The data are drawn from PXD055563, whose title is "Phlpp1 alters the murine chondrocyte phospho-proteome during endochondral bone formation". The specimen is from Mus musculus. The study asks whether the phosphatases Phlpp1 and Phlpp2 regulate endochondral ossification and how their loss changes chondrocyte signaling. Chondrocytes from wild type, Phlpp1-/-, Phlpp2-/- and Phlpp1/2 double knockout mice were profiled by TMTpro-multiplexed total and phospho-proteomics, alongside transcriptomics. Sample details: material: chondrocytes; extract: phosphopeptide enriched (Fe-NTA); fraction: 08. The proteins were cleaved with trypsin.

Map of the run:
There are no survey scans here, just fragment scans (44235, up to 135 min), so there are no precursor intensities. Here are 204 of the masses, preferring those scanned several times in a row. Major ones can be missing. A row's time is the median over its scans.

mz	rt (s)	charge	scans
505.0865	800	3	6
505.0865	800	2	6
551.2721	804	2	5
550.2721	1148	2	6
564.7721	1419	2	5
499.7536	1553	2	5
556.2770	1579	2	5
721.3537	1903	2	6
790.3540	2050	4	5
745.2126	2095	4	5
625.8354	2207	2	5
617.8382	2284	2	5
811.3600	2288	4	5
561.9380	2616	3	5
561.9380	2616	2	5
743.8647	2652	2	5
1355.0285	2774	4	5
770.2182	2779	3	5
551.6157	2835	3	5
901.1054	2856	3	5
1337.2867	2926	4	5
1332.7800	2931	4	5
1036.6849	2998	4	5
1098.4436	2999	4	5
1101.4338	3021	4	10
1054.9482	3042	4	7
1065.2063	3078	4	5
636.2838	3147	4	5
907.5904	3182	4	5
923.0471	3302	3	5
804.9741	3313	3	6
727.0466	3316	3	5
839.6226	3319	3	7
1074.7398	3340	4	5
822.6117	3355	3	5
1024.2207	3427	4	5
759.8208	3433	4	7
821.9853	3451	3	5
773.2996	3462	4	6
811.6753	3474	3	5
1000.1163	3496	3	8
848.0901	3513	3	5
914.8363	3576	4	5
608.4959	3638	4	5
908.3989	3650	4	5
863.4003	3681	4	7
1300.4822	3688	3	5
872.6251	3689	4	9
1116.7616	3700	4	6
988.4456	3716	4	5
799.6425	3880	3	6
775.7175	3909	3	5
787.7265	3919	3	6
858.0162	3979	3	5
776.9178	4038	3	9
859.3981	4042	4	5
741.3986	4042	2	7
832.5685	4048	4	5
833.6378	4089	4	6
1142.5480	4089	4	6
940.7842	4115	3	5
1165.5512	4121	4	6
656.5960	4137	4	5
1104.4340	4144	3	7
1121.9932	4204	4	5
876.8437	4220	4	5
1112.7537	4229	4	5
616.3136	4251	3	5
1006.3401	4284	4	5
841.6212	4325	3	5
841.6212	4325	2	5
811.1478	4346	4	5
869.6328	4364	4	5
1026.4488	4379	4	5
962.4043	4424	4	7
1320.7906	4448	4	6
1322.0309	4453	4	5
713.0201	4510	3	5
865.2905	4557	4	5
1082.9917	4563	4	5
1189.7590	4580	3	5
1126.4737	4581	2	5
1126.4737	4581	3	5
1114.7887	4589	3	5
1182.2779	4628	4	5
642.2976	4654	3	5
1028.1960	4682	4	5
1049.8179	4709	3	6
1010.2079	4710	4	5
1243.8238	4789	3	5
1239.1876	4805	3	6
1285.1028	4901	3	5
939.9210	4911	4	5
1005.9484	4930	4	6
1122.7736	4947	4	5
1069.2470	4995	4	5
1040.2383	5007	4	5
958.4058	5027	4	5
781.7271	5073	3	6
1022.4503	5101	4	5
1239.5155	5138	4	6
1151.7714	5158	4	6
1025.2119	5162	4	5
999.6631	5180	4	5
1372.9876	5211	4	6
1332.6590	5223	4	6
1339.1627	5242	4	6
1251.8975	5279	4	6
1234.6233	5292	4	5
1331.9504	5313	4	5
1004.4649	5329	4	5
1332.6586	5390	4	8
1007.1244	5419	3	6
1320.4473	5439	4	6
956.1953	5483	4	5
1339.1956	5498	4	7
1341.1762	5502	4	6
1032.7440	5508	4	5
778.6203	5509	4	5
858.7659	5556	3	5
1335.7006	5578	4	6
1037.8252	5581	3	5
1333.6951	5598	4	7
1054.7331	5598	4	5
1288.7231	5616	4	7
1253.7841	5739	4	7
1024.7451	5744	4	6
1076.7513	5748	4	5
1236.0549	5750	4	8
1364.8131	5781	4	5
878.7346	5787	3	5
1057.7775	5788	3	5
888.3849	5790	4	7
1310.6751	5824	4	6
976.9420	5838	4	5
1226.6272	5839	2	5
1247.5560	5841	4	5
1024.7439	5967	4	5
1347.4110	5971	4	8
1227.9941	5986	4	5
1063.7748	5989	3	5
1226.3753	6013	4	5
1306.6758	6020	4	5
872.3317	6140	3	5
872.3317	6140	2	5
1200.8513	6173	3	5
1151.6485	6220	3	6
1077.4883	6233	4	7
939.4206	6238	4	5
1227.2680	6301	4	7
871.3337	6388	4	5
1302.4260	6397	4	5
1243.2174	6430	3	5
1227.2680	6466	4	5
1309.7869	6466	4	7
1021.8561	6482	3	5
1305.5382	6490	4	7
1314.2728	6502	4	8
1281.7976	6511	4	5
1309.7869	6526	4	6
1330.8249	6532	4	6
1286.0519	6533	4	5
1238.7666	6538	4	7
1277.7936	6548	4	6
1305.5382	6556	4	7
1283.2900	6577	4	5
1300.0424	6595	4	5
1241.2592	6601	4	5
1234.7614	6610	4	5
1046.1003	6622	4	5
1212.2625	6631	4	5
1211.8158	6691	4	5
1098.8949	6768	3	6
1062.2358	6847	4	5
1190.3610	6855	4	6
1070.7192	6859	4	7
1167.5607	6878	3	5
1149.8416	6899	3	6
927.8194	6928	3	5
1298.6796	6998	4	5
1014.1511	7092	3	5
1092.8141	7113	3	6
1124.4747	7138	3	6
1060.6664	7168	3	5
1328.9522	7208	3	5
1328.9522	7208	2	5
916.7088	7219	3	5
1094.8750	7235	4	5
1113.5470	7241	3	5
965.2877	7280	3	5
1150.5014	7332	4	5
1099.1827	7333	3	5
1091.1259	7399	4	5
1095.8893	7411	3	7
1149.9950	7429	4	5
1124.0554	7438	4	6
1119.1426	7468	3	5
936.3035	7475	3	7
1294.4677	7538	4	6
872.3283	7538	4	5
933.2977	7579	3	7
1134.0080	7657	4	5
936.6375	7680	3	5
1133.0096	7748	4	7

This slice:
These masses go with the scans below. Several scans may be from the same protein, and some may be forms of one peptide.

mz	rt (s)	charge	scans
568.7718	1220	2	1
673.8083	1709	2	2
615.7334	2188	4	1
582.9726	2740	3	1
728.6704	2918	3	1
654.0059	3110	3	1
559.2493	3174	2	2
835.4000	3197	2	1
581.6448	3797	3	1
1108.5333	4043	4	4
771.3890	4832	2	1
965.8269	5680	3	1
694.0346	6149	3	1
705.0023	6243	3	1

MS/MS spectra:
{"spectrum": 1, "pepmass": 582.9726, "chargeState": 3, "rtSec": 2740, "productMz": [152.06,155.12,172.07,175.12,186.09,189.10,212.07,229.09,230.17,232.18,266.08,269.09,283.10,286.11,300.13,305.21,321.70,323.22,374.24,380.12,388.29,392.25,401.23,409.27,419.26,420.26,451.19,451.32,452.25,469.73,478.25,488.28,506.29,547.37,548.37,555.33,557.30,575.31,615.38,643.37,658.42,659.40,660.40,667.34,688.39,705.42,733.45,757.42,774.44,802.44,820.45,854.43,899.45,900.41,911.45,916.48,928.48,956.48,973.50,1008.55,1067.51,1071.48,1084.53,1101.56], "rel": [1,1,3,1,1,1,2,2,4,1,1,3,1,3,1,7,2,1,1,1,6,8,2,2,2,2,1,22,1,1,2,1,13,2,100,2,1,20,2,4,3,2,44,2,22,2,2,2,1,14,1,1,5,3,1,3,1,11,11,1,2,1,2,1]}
Candidates:
* [+304.2071]-SNS[+79.9663]LNNGQPK[+304.2071]: 0.99
Protein: Isoform 3 of Kinesin-like protein KIF1B (Kif1b, Q60575-3)
Fragment annotation:
y2 548.37
y1 451.32
b4-H3PO4 688.39
b3-H3PO4 575.31
b5-H3PO4 802.44
b2 506.29
b7-H3PO4 973.50
b1 392.25
tag ion 305.21
b6-H3PO4 916.48
int NNG 286.11
int NG 172.07
y3-H2O 658.42
b5 900.41
int NN 229.09
y4 733.45
y3-NH3 659.40
b8-H3PO4 1101.56
int NGQ 300.13
b2-H2O 488.28
int GQ 186.09
b7 1071.48

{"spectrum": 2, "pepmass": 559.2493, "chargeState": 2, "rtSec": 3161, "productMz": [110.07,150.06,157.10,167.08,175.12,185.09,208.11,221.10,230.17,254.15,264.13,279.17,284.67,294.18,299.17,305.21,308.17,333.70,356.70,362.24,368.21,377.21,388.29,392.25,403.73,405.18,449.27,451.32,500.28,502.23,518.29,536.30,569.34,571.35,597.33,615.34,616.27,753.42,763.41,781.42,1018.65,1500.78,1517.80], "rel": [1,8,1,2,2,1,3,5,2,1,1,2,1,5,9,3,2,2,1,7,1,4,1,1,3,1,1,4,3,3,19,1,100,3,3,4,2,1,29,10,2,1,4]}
Candidates:
* [+304.2071]-GSS[+79.9663]PPSAM: 0.99
Protein: Nuclear receptor coactivator 3 (Ncoa3, O09000)
Fragment annotation:
b3-H3PO4 518.29
y1 150.06
b1 362.24
y2 221.10
b4-H3PO4 615.34
y5 502.23
tag ion 305.21
b3 616.27
y4 405.18
b2 449.27

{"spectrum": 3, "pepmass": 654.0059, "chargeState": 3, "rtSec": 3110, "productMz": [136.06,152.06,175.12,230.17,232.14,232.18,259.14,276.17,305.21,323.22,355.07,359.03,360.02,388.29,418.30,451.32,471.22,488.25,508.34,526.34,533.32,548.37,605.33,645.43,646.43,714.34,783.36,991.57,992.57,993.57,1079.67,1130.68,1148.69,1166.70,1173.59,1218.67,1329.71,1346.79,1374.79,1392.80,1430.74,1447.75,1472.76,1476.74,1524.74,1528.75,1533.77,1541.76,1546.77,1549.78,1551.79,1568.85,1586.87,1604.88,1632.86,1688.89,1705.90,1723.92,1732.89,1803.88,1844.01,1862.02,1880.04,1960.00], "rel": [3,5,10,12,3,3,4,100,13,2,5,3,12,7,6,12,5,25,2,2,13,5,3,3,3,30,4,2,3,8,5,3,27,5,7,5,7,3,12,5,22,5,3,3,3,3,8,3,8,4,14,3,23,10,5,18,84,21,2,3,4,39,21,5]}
Candidates:
* [+304.2071]-LDNK[+304.2071]S[+79.9663]PEPDTR: 0.99
Protein: Little elongation complex subunit 1 (Ice1, E9Q286)
Fragment annotation:
y2 276.17
y6 714.34
b5-H3PO4 1148.69
y4 488.25
b9-H3PO4 1586.87
tag ion 305.21
b2 533.32
b7-H3PO4 1374.79
y1 175.12
y9-H3PO4 1329.71
b1 418.30
precursor 1960.00
b4 1079.67
y4-NH3 471.22
y7-H3PO4 783.36
y2-NH3 259.14
b7 1472.76

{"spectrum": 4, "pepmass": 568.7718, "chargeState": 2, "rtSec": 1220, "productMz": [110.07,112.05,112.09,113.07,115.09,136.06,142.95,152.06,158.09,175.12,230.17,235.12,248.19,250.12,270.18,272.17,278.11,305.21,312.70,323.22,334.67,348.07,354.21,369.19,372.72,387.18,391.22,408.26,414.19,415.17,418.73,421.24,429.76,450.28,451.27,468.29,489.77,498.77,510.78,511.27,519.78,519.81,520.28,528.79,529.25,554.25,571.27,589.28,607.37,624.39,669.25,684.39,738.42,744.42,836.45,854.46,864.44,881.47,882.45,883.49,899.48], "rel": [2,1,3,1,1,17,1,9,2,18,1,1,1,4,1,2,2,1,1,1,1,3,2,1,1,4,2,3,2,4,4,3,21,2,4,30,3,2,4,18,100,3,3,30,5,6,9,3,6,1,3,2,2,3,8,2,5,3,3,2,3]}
Candidates: no peptide assigned

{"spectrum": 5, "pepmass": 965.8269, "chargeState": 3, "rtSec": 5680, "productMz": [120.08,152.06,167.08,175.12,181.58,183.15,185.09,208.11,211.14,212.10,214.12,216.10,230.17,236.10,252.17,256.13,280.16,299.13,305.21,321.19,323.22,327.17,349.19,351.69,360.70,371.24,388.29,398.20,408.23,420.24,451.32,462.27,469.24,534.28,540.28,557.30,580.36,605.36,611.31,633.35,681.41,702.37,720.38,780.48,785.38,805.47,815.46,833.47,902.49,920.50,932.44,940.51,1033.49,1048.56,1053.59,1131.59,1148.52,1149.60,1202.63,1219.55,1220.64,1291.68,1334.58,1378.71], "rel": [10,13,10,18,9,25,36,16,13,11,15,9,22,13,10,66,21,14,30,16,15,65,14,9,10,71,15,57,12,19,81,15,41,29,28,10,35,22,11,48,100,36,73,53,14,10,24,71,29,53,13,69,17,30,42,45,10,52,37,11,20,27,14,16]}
Candidates:
* [+304.2071]-DNVSLSQTAASSS[+79.9663]PILC[+57.0215]VTEK[+304.2071]: 0.80
* [+304.2071]-DNVSLSQTAASS[+79.9663]SPILC[+57.0215]VTEK[+304.2071]: 0.15
Protein: Isoform 7 of Dystonin (Dst, Q91ZU6-8) (or a close relative)
Fragment annotation, assuming the first:
y3 681.41
y1 451.32
b4 720.38
b5 833.47
y5 940.51
b6 920.50
y4 780.48
b8 1149.60
b3 633.35
b8-H2O 1131.59
y6 1053.59
b9-H2O 1202.63
b4-H2O 702.37
y2 580.36
tag ion 305.21
b7 1048.56
b6-H2O 902.49
b2 534.28
b10 1291.68
int PI-CO 183.15
b5-H2O 815.46
a3 605.36
b9 1220.64
b1 420.24
b11 1378.71
int NV 214.12
int PI 211.14
a5 805.47
int SQ 216.10

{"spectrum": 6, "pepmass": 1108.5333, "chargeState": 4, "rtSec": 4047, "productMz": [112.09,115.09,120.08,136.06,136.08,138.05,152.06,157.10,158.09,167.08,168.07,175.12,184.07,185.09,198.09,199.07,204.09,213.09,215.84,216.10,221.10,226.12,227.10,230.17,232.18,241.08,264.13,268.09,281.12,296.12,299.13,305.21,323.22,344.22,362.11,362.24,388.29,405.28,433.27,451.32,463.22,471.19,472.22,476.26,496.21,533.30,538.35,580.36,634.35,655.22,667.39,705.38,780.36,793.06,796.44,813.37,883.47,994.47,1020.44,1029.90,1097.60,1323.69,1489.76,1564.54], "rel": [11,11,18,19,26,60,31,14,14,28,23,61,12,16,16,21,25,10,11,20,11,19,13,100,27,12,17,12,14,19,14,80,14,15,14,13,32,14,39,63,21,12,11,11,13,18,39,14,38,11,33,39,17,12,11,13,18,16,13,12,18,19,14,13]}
Candidates:
* [+304.2071]-QSNASSDVEVEEK[+304.2071]ETNVS[+79.9663]K[+304.2071]EDT[+79.9663]DQEEK[+304.2071]: 0.20
* [+304.2071]-QSNASSDVEVEEK[+304.2071]ET[+79.9663]NVS[+79.9663]K[+304.2071]EDTDQEEK[+304.2071]: 0.10
* [+304.2071]-QSNAS[+79.9663]S[+79.9663]DVEVEEK[+304.2071]ETNVSK[+304.2071]EDTDQEEK[+304.2071]: 0.10
* [+304.2071]-QSNASSDVEVEEK[+304.2071]ET[+79.9663]NVSK[+304.2071]EDT[+79.9663]DQEEK[+304.2071]: 0.10
Protein: PC4 and SFRS1-interacting protein (Psip1, Q99JF8), if the peptide is right
Fragment annotation, assuming the first:
tag ion 305.21
y1 451.32
b4 705.38
b1 433.27
b3 634.35
b7 994.47
y2 580.36
a1 405.28

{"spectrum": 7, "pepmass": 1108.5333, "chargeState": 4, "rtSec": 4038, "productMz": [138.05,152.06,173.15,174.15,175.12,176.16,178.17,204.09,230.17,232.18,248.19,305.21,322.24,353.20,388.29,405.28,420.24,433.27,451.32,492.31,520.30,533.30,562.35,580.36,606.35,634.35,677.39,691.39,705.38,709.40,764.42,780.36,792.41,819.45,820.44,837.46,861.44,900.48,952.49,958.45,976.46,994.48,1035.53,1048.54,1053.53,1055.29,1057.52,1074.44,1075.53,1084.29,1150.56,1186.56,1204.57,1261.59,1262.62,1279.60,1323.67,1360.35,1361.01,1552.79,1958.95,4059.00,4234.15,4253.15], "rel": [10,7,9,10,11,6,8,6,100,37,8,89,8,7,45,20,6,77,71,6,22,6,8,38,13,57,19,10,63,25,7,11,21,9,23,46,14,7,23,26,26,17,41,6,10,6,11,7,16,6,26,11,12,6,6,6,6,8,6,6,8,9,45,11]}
Candidates:
* [+304.2071]-QSNASS[+79.9663]DVEVEEK[+304.2071]ETNVSK[+304.2071]EDT[+79.9663]DQEEK[+304.2071]: 0.60
* [+304.2071]-QSNASS[+79.9663]DVEVEEK[+304.2071]ETNVS[+79.9663]K[+304.2071]EDTDQEEK[+304.2071]: 0.15
* [+304.2071]-QSNASS[+79.9663]DVEVEEK[+304.2071]ET[+79.9663]NVSK[+304.2071]EDTDQEEK[+304.2071]: 0.10
Protein: PC4 and SFRS1-interacting protein (Psip1, Q99JF8)
Fragment annotation, assuming the first:
tag ion 305.21
b1 433.27
y1 451.32
b4 705.38
b3 634.35
y4 837.46
y6-H3PO4 1035.53
y2 580.36
b7-H3PO4 976.46
y7-H3PO4 1150.56
y3 709.40
y4-NH3 820.44
y5 952.49
b2 520.30
b5 792.41
a1 405.28
a4 677.39
b8-H3PO4 1075.53
b6-H3PO4 861.44
a3 606.35
b9-H3PO4 1204.57
y3-H2O 691.39
y4-H2O 819.45
y2-H2O 562.35
a5 764.42
b7 1074.44
a2 492.31
y8-H3PO4 1279.60

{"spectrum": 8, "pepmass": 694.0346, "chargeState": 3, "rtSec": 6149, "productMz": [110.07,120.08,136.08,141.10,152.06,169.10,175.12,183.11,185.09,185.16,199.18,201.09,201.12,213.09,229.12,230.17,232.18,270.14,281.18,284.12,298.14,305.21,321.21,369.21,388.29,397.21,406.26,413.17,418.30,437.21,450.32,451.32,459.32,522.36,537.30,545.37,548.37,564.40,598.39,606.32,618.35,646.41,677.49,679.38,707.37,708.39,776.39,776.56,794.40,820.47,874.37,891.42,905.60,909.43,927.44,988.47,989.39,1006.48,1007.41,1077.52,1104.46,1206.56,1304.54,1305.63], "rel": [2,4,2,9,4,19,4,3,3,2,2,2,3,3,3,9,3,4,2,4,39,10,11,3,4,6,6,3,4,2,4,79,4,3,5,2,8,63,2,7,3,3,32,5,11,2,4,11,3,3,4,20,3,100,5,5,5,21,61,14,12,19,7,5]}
Candidates:
* [+304.2071]-TMS[+79.9663]TSDPAEVLIK[+304.2071]: 0.80
* [+304.2071]-TMST[+79.9663]SDPAEVLIK[+304.2071]: 0.10
* [+304.2071]-TMSTS[+79.9663]DPAEVLIK[+304.2071]: 0.05
Protein: Protein LYRIC (Mtdh, Q80WJ7)
Fragment annotation, assuming the first:
b6-H3PO4 909.43
y1 451.32
y2 564.40
b6 1007.41
int PAE 298.14
y3 677.49
b7-H3PO4 1006.48
b9-H3PO4 1206.56
int PA 169.10
b8-H3PO4 1077.52
b7 1104.46
y4 776.56
b4-H3PO4 707.37
tag ion 305.21
int PA-CO 141.10
b9 1304.54
b3-H3PO4 606.32
b1 406.26
int PAEV 397.21
b6-H2O 989.39
b2 537.30
b10-H3PO4 1305.63
int DPA 284.12
b5-H2O 874.37
b5-H3PO4 794.40
int DPAE 413.17
int EV 229.12
y5 905.60
int DP 213.09
int DP-CO 185.09
int EV-CO 201.12
int AE 201.09

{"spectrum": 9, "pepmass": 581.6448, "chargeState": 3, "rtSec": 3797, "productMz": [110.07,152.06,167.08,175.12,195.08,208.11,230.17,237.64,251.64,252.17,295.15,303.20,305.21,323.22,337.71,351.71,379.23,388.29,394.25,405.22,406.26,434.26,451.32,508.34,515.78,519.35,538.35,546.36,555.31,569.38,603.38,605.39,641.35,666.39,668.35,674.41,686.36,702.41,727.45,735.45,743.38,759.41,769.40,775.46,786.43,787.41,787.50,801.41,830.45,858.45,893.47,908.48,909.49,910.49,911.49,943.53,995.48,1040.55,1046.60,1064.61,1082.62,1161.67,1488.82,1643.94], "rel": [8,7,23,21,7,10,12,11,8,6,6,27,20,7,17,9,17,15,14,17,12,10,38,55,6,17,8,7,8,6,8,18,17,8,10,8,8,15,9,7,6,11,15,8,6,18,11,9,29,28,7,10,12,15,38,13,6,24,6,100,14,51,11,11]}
Candidates:
* [+304.2071]-IQQLVC[+57.0215]ET[+79.9663]IVR: 0.70
Protein: eIF-2-alpha kinase GCN2 (Eif2ak4, Q9QZ05), if the peptide is right
Fragment annotation:
y7-H3PO4 858.45
y1 175.12
tag ion 305.21
b4 787.50
b3 674.41
b2 546.36
b6 1046.60

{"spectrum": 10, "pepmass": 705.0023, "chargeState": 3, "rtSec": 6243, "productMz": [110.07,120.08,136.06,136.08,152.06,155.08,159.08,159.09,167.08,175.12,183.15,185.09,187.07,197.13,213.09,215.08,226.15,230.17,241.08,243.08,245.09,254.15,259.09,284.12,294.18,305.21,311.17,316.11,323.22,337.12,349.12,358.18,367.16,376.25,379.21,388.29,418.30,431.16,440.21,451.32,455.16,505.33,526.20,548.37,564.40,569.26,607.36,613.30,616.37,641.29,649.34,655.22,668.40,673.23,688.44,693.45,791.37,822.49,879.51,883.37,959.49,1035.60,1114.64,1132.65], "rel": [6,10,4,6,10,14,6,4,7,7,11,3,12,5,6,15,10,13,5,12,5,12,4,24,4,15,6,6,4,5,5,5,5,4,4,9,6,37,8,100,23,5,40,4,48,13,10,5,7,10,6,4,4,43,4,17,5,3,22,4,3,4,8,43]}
Candidates:
* [+42.0106]-S[+79.9663]MPDAM[+15.9949]PLPGVGEELK[+304.2071]: 0.99
Protein: S-adenosylhomocysteine hydrolase-like protein 1 (Ahcyl1, Q80SW1)
Fragment annotation:
y1 451.32
y2 564.40
b6-H3PO4 673.23
y8 1132.65
b5-H3PO4 526.20
int PDAM[+15.9949] 431.16
int PDA 284.12
b4-H3PO4 455.16
y5 879.51
y3 693.45
tag ion 305.21
int PG 155.08
int PGVGEE 569.26
int DA 187.07
int PGV 254.15
b2-H3PO4 243.08
int PDAM[+15.9949]PL 641.29
int PGVGE 440.21
y8-H2O 1114.64
int PD 213.09
int PGVG 311.17
int GEE 316.11
int DA-CO 159.08
int M[+15.9949]PL 358.18
int M[+15.9949]P 245.09
int EE-H2O 241.08
int EE 259.09
y7 1035.60
b8-H3PO4 883.37
y4 822.49
int PD-CO 185.09

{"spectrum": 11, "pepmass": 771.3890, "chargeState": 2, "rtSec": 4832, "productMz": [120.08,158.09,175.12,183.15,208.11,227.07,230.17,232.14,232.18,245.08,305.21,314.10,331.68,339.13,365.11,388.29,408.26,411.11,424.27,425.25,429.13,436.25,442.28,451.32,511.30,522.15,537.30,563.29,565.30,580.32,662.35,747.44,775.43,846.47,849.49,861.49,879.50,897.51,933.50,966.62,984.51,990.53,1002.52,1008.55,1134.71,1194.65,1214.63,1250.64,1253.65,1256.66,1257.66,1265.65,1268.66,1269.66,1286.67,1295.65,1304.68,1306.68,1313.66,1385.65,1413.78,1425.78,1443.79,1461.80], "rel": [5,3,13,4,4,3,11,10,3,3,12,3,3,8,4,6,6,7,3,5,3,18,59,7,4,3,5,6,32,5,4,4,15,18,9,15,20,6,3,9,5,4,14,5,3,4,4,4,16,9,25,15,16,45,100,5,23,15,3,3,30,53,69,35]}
Candidates:
* [+304.2071]-MEPLASS[+79.9663]PLGR: 0.99
Protein: Nuclear receptor coactivator 3 (Ncoa3, O09000)
Fragment annotation:
y4 442.28
b2 565.30
y9-H3PO4 879.50
b5 846.47
b1 436.25
b4 775.43
b7-H3PO4 1002.52
y1 175.12
tag ion 305.21
y2 232.14
a1 408.26
a2 537.30
y10-H3PO4 1008.55
y4-NH3 425.25
b3 662.35
a4 747.44
y5-H3PO4 511.30
y4-H2O 424.27
y1-NH3 158.09
b6 933.50

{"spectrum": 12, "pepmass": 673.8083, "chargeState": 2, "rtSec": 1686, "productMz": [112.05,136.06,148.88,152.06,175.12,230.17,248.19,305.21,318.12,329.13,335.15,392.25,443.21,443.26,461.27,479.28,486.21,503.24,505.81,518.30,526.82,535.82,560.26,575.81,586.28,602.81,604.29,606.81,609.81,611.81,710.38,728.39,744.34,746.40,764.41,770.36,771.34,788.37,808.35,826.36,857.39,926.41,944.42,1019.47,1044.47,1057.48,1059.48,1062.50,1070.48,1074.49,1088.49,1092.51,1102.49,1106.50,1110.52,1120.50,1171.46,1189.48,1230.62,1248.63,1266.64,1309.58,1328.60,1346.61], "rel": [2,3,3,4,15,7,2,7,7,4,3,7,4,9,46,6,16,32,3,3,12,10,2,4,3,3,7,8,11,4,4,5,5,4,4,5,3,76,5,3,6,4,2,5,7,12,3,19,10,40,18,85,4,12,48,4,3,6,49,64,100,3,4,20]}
Candidates:
* [+304.2071]-SS[+79.9663]PSTPAC[+57.0215]R: 0.99
Protein: Chromatin assembly factor 1 subunit A (Chaf1a, Q9QWF0)
Fragment annotation:
y7 788.37
b2-H3PO4 461.27
y4 503.24
precursor 1346.61
y4-NH3 486.21
y1 175.12
y5 604.29
y2-NH3 318.12
tag ion 305.21
b1 392.25
y8-H3PO4 857.39
y7-H2O 770.36
int PAC[+57.0215] 329.13
b5-H3PO4 746.40
b5-H2O 826.36
y7-NH3 771.34
y2 335.15
y5-H2O 586.28

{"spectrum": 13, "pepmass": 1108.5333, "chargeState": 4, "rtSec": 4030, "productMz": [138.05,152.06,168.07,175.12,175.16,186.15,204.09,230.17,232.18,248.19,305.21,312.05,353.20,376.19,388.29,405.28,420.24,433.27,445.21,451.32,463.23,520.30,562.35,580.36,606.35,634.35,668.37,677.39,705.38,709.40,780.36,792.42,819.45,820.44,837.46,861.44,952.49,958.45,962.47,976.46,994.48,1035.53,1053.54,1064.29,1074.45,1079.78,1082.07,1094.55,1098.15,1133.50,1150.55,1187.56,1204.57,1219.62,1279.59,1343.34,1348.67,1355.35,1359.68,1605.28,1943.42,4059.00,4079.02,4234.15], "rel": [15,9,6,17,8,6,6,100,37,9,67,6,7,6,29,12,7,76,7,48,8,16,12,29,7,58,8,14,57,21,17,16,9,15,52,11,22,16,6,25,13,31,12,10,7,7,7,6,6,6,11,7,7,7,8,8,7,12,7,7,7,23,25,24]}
Candidates:
* [+304.2071]-QSNASSDVEVEEK[+304.2071]ETNVS[+79.9663]K[+304.2071]EDT[+79.9663]DQEEK[+304.2071]: 0.35
* [+304.2071]-QSNASS[+79.9663]DVEVEEK[+304.2071]ETNVSK[+304.2071]EDT[+79.9663]DQEEK[+304.2071]: 0.30
* [+304.2071]-QSNASSDVEVEEK[+304.2071]ET[+79.9663]NVSK[+304.2071]EDT[+79.9663]DQEEK[+304.2071]: 0.20
Protein: PC4 and SFRS1-interacting protein (Psip1, Q99JF8)
Fragment annotation, assuming the first:
b1 433.27
tag ion 305.21
b3 634.35
b4 705.38
y4 837.46
y1 451.32
y6-H3PO4 1035.53
y2 580.36
b7-H2O 976.46
y5 952.49
y3 709.40
b5 792.42
b2 520.30
y4-NH3 820.44
a4 677.39
b7 994.48
y2-H2O 562.35
a1 405.28
b6-H2O 861.44
y7-H3PO4 1150.55
y4-H2O 819.45
y8-H3PO4 1279.59
b9-H2O 1204.57
a3 606.35
y18^2 1605.28
y6 1133.50

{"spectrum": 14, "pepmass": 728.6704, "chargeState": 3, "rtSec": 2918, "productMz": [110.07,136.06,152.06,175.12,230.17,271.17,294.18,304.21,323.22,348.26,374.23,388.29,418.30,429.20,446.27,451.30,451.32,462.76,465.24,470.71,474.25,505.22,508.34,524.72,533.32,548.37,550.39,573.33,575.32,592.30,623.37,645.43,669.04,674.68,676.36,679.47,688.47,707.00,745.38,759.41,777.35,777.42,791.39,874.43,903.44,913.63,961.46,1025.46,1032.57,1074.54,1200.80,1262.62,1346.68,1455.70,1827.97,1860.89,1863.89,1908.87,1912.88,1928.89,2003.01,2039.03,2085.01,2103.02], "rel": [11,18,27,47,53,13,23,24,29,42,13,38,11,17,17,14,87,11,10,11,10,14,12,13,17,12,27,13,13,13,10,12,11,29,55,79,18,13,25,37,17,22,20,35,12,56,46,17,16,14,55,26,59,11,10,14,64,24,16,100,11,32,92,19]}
Candidates:
* [+304.2071]-LDADS[+79.9663]DSGDDSDK[+304.2071]R: 0.90
Protein: Isoform 3 of Kinesin-like protein KIF1B (Kif1b, Q60575-3)
Fragment annotation:
y1 175.12
y2^2 304.21
b2 533.32
y12-H3PO4^2 777.35
y8^2 592.30
b6-H3PO4 903.44
y5^2 462.76
b1 418.30

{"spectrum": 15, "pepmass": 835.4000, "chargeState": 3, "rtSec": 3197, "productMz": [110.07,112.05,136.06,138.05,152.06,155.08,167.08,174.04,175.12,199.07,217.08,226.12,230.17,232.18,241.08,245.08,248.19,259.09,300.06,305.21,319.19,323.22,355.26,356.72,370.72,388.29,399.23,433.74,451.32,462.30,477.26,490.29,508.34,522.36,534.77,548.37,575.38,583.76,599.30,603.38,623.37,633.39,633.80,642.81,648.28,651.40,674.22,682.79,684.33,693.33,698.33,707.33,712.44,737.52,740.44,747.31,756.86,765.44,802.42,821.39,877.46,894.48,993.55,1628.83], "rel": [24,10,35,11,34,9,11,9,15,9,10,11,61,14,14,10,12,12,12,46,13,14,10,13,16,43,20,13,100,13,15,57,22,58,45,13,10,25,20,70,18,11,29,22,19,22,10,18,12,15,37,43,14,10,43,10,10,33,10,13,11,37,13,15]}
Candidates:
* [+304.2071]-GQLHGS[+79.9663]SDESEVENEAK[+304.2071]: 0.90
* [+304.2071]-GQLHGSS[+79.9663]DESEVENEAK[+304.2071]: 0.05
Protein: U3 small nucleolar RNA-associated protein 18 homolog (Utp18, Q5SSI6)
Fragment annotation, assuming the first:
y1 451.32
b3 603.38
y2 522.36
b2 490.29
tag ion 305.21
b8-H3PO4^2 534.77
b11-H3PO4^2 707.33
b4 740.44
y5 894.48
y4 765.44
b8^2 583.76
imm(H) 110.07
y3 651.40
b10-H3PO4^2 642.81
b9-H3PO4^2 599.30
b5^2 399.23
b9^2 648.28
b10-H2O^2 682.79
b4^2 370.72
b7-H3PO4^2 477.26
a4 712.44
a2 462.30
b13-H3PO4^2 821.39
b6-H3PO4^2 433.74
y6 993.55
y5-NH3 877.46
y3-H2O 633.39
b11-H2O^2 747.31
a3 575.38
b12-H3PO4^2 756.86
int DE 245.08
int ES 217.08
int ES-H2O 199.07

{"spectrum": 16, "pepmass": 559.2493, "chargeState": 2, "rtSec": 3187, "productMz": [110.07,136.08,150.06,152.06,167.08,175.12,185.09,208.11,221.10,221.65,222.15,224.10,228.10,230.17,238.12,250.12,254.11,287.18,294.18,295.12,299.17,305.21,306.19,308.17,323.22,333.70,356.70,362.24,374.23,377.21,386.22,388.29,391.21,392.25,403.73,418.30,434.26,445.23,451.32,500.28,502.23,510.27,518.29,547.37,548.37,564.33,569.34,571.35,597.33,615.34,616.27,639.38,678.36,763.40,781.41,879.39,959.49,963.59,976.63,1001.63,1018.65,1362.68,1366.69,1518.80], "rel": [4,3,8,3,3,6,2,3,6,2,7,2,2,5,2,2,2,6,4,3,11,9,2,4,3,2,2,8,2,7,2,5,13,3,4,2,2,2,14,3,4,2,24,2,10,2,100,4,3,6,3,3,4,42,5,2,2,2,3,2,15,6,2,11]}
Same precursor as scan 2 and at about the same time. Shared peaks include scan 2's b1, b3, y1, y2 and y5.
Candidates:
* [+304.2071]-GSS[+79.9663]PPSAM: 0.70
* [+304.2071]-GS[+79.9663]SPPSAM: 0.10
Protein: Nuclear receptor coactivator 3 (Ncoa3, O09000), if the peptide is right
Fragment annotation, assuming the first:
b3-H3PO4 518.29
tag ion 305.21
y1 150.06
b1 362.24
y2 221.10
b4-H3PO4 615.34
y5 502.23
b3 616.27
b6-H2O 879.39

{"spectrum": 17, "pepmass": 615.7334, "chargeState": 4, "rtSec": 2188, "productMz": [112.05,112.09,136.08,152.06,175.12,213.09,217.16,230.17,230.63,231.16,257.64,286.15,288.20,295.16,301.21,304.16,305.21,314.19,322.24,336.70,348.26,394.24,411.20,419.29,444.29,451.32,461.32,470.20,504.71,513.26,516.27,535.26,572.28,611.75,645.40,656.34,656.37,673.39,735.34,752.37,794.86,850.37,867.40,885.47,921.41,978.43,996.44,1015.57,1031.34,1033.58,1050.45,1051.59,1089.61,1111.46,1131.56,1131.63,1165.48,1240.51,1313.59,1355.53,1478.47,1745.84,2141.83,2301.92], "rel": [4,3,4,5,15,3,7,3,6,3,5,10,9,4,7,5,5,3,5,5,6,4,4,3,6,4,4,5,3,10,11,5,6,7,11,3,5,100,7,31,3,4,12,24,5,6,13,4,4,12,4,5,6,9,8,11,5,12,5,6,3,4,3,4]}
Candidates: no reliable match

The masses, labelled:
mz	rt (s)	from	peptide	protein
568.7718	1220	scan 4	unlabelled	-
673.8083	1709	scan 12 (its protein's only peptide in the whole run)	[+304.2071]-SS[+79.9663]PSTPAC[+57.0215]R	Chaf1a (rests on one peptide)
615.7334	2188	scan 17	unlabelled	-
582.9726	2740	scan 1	[+304.2071]-SNS[+79.9663]LNNGQPK[+304.2071]	Kif1b
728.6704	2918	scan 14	[+304.2071]-LDADS[+79.9663]DSGDDSDK[+304.2071]R	Kif1b
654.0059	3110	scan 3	[+304.2071]-LDNK[+304.2071]S[+79.9663]PEPDTR	Ice1
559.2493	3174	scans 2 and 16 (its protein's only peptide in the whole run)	[+304.2071]-GSS[+79.9663]PPSAM	Ncoa3 (rests on one peptide)
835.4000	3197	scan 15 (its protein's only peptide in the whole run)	[+304.2071]-GQLHGS[+79.9663]SDESEVENEAK[+304.2071] (site uncertain)	Utp18 (rests on one peptide)
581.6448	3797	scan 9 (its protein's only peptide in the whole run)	[+304.2071]-IQQLVC[+57.0215]ET[+79.9663]IVR (uncertain)	Eif2ak4, if the peptide is right (rests on one peptide)
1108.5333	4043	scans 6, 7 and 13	[+304.2071]-QSNASS[+79.9663]DVEVEEK[+304.2071]ETNVSK[+304.2071]EDT[+79.9663]DQEEK[+304.2071] (site uncertain)	Psip1
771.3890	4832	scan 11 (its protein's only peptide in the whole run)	[+304.2071]-MEPLASS[+79.9663]PLGR	Ncoa3 (rests on one peptide)
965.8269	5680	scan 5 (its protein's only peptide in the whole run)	[+304.2071]-DNVSLSQTAASSS[+79.9663]PILC[+57.0215]VTEK[+304.2071] (site uncertain)	Dst (or a close relative) (rests on one peptide)
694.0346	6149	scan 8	[+304.2071]-TMS[+79.9663]TSDPAEVLIK[+304.2071] (site uncertain)	Mtdh
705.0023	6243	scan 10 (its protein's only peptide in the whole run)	[+42.0106]-S[+79.9663]MPDAM[+15.9949]PLPGVGEELK[+304.2071]	Ahcyl1 (rests on one peptide)

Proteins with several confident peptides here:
- Scans 1 and 14: 2 peptides of Isoform 3 of Kinesin-like protein KIF1B (Kif1b, Q60575-3). These scans cover residues 659-672 and 1048-1057 of its 1150 residues.
- Scans 2 and 11: 2 peptides of Nuclear receptor coactivator 3 (Ncoa3, O09000). These scans cover residues 919-929 and 1302-1309 of its 1398 residues. Scan 16 may belong here too.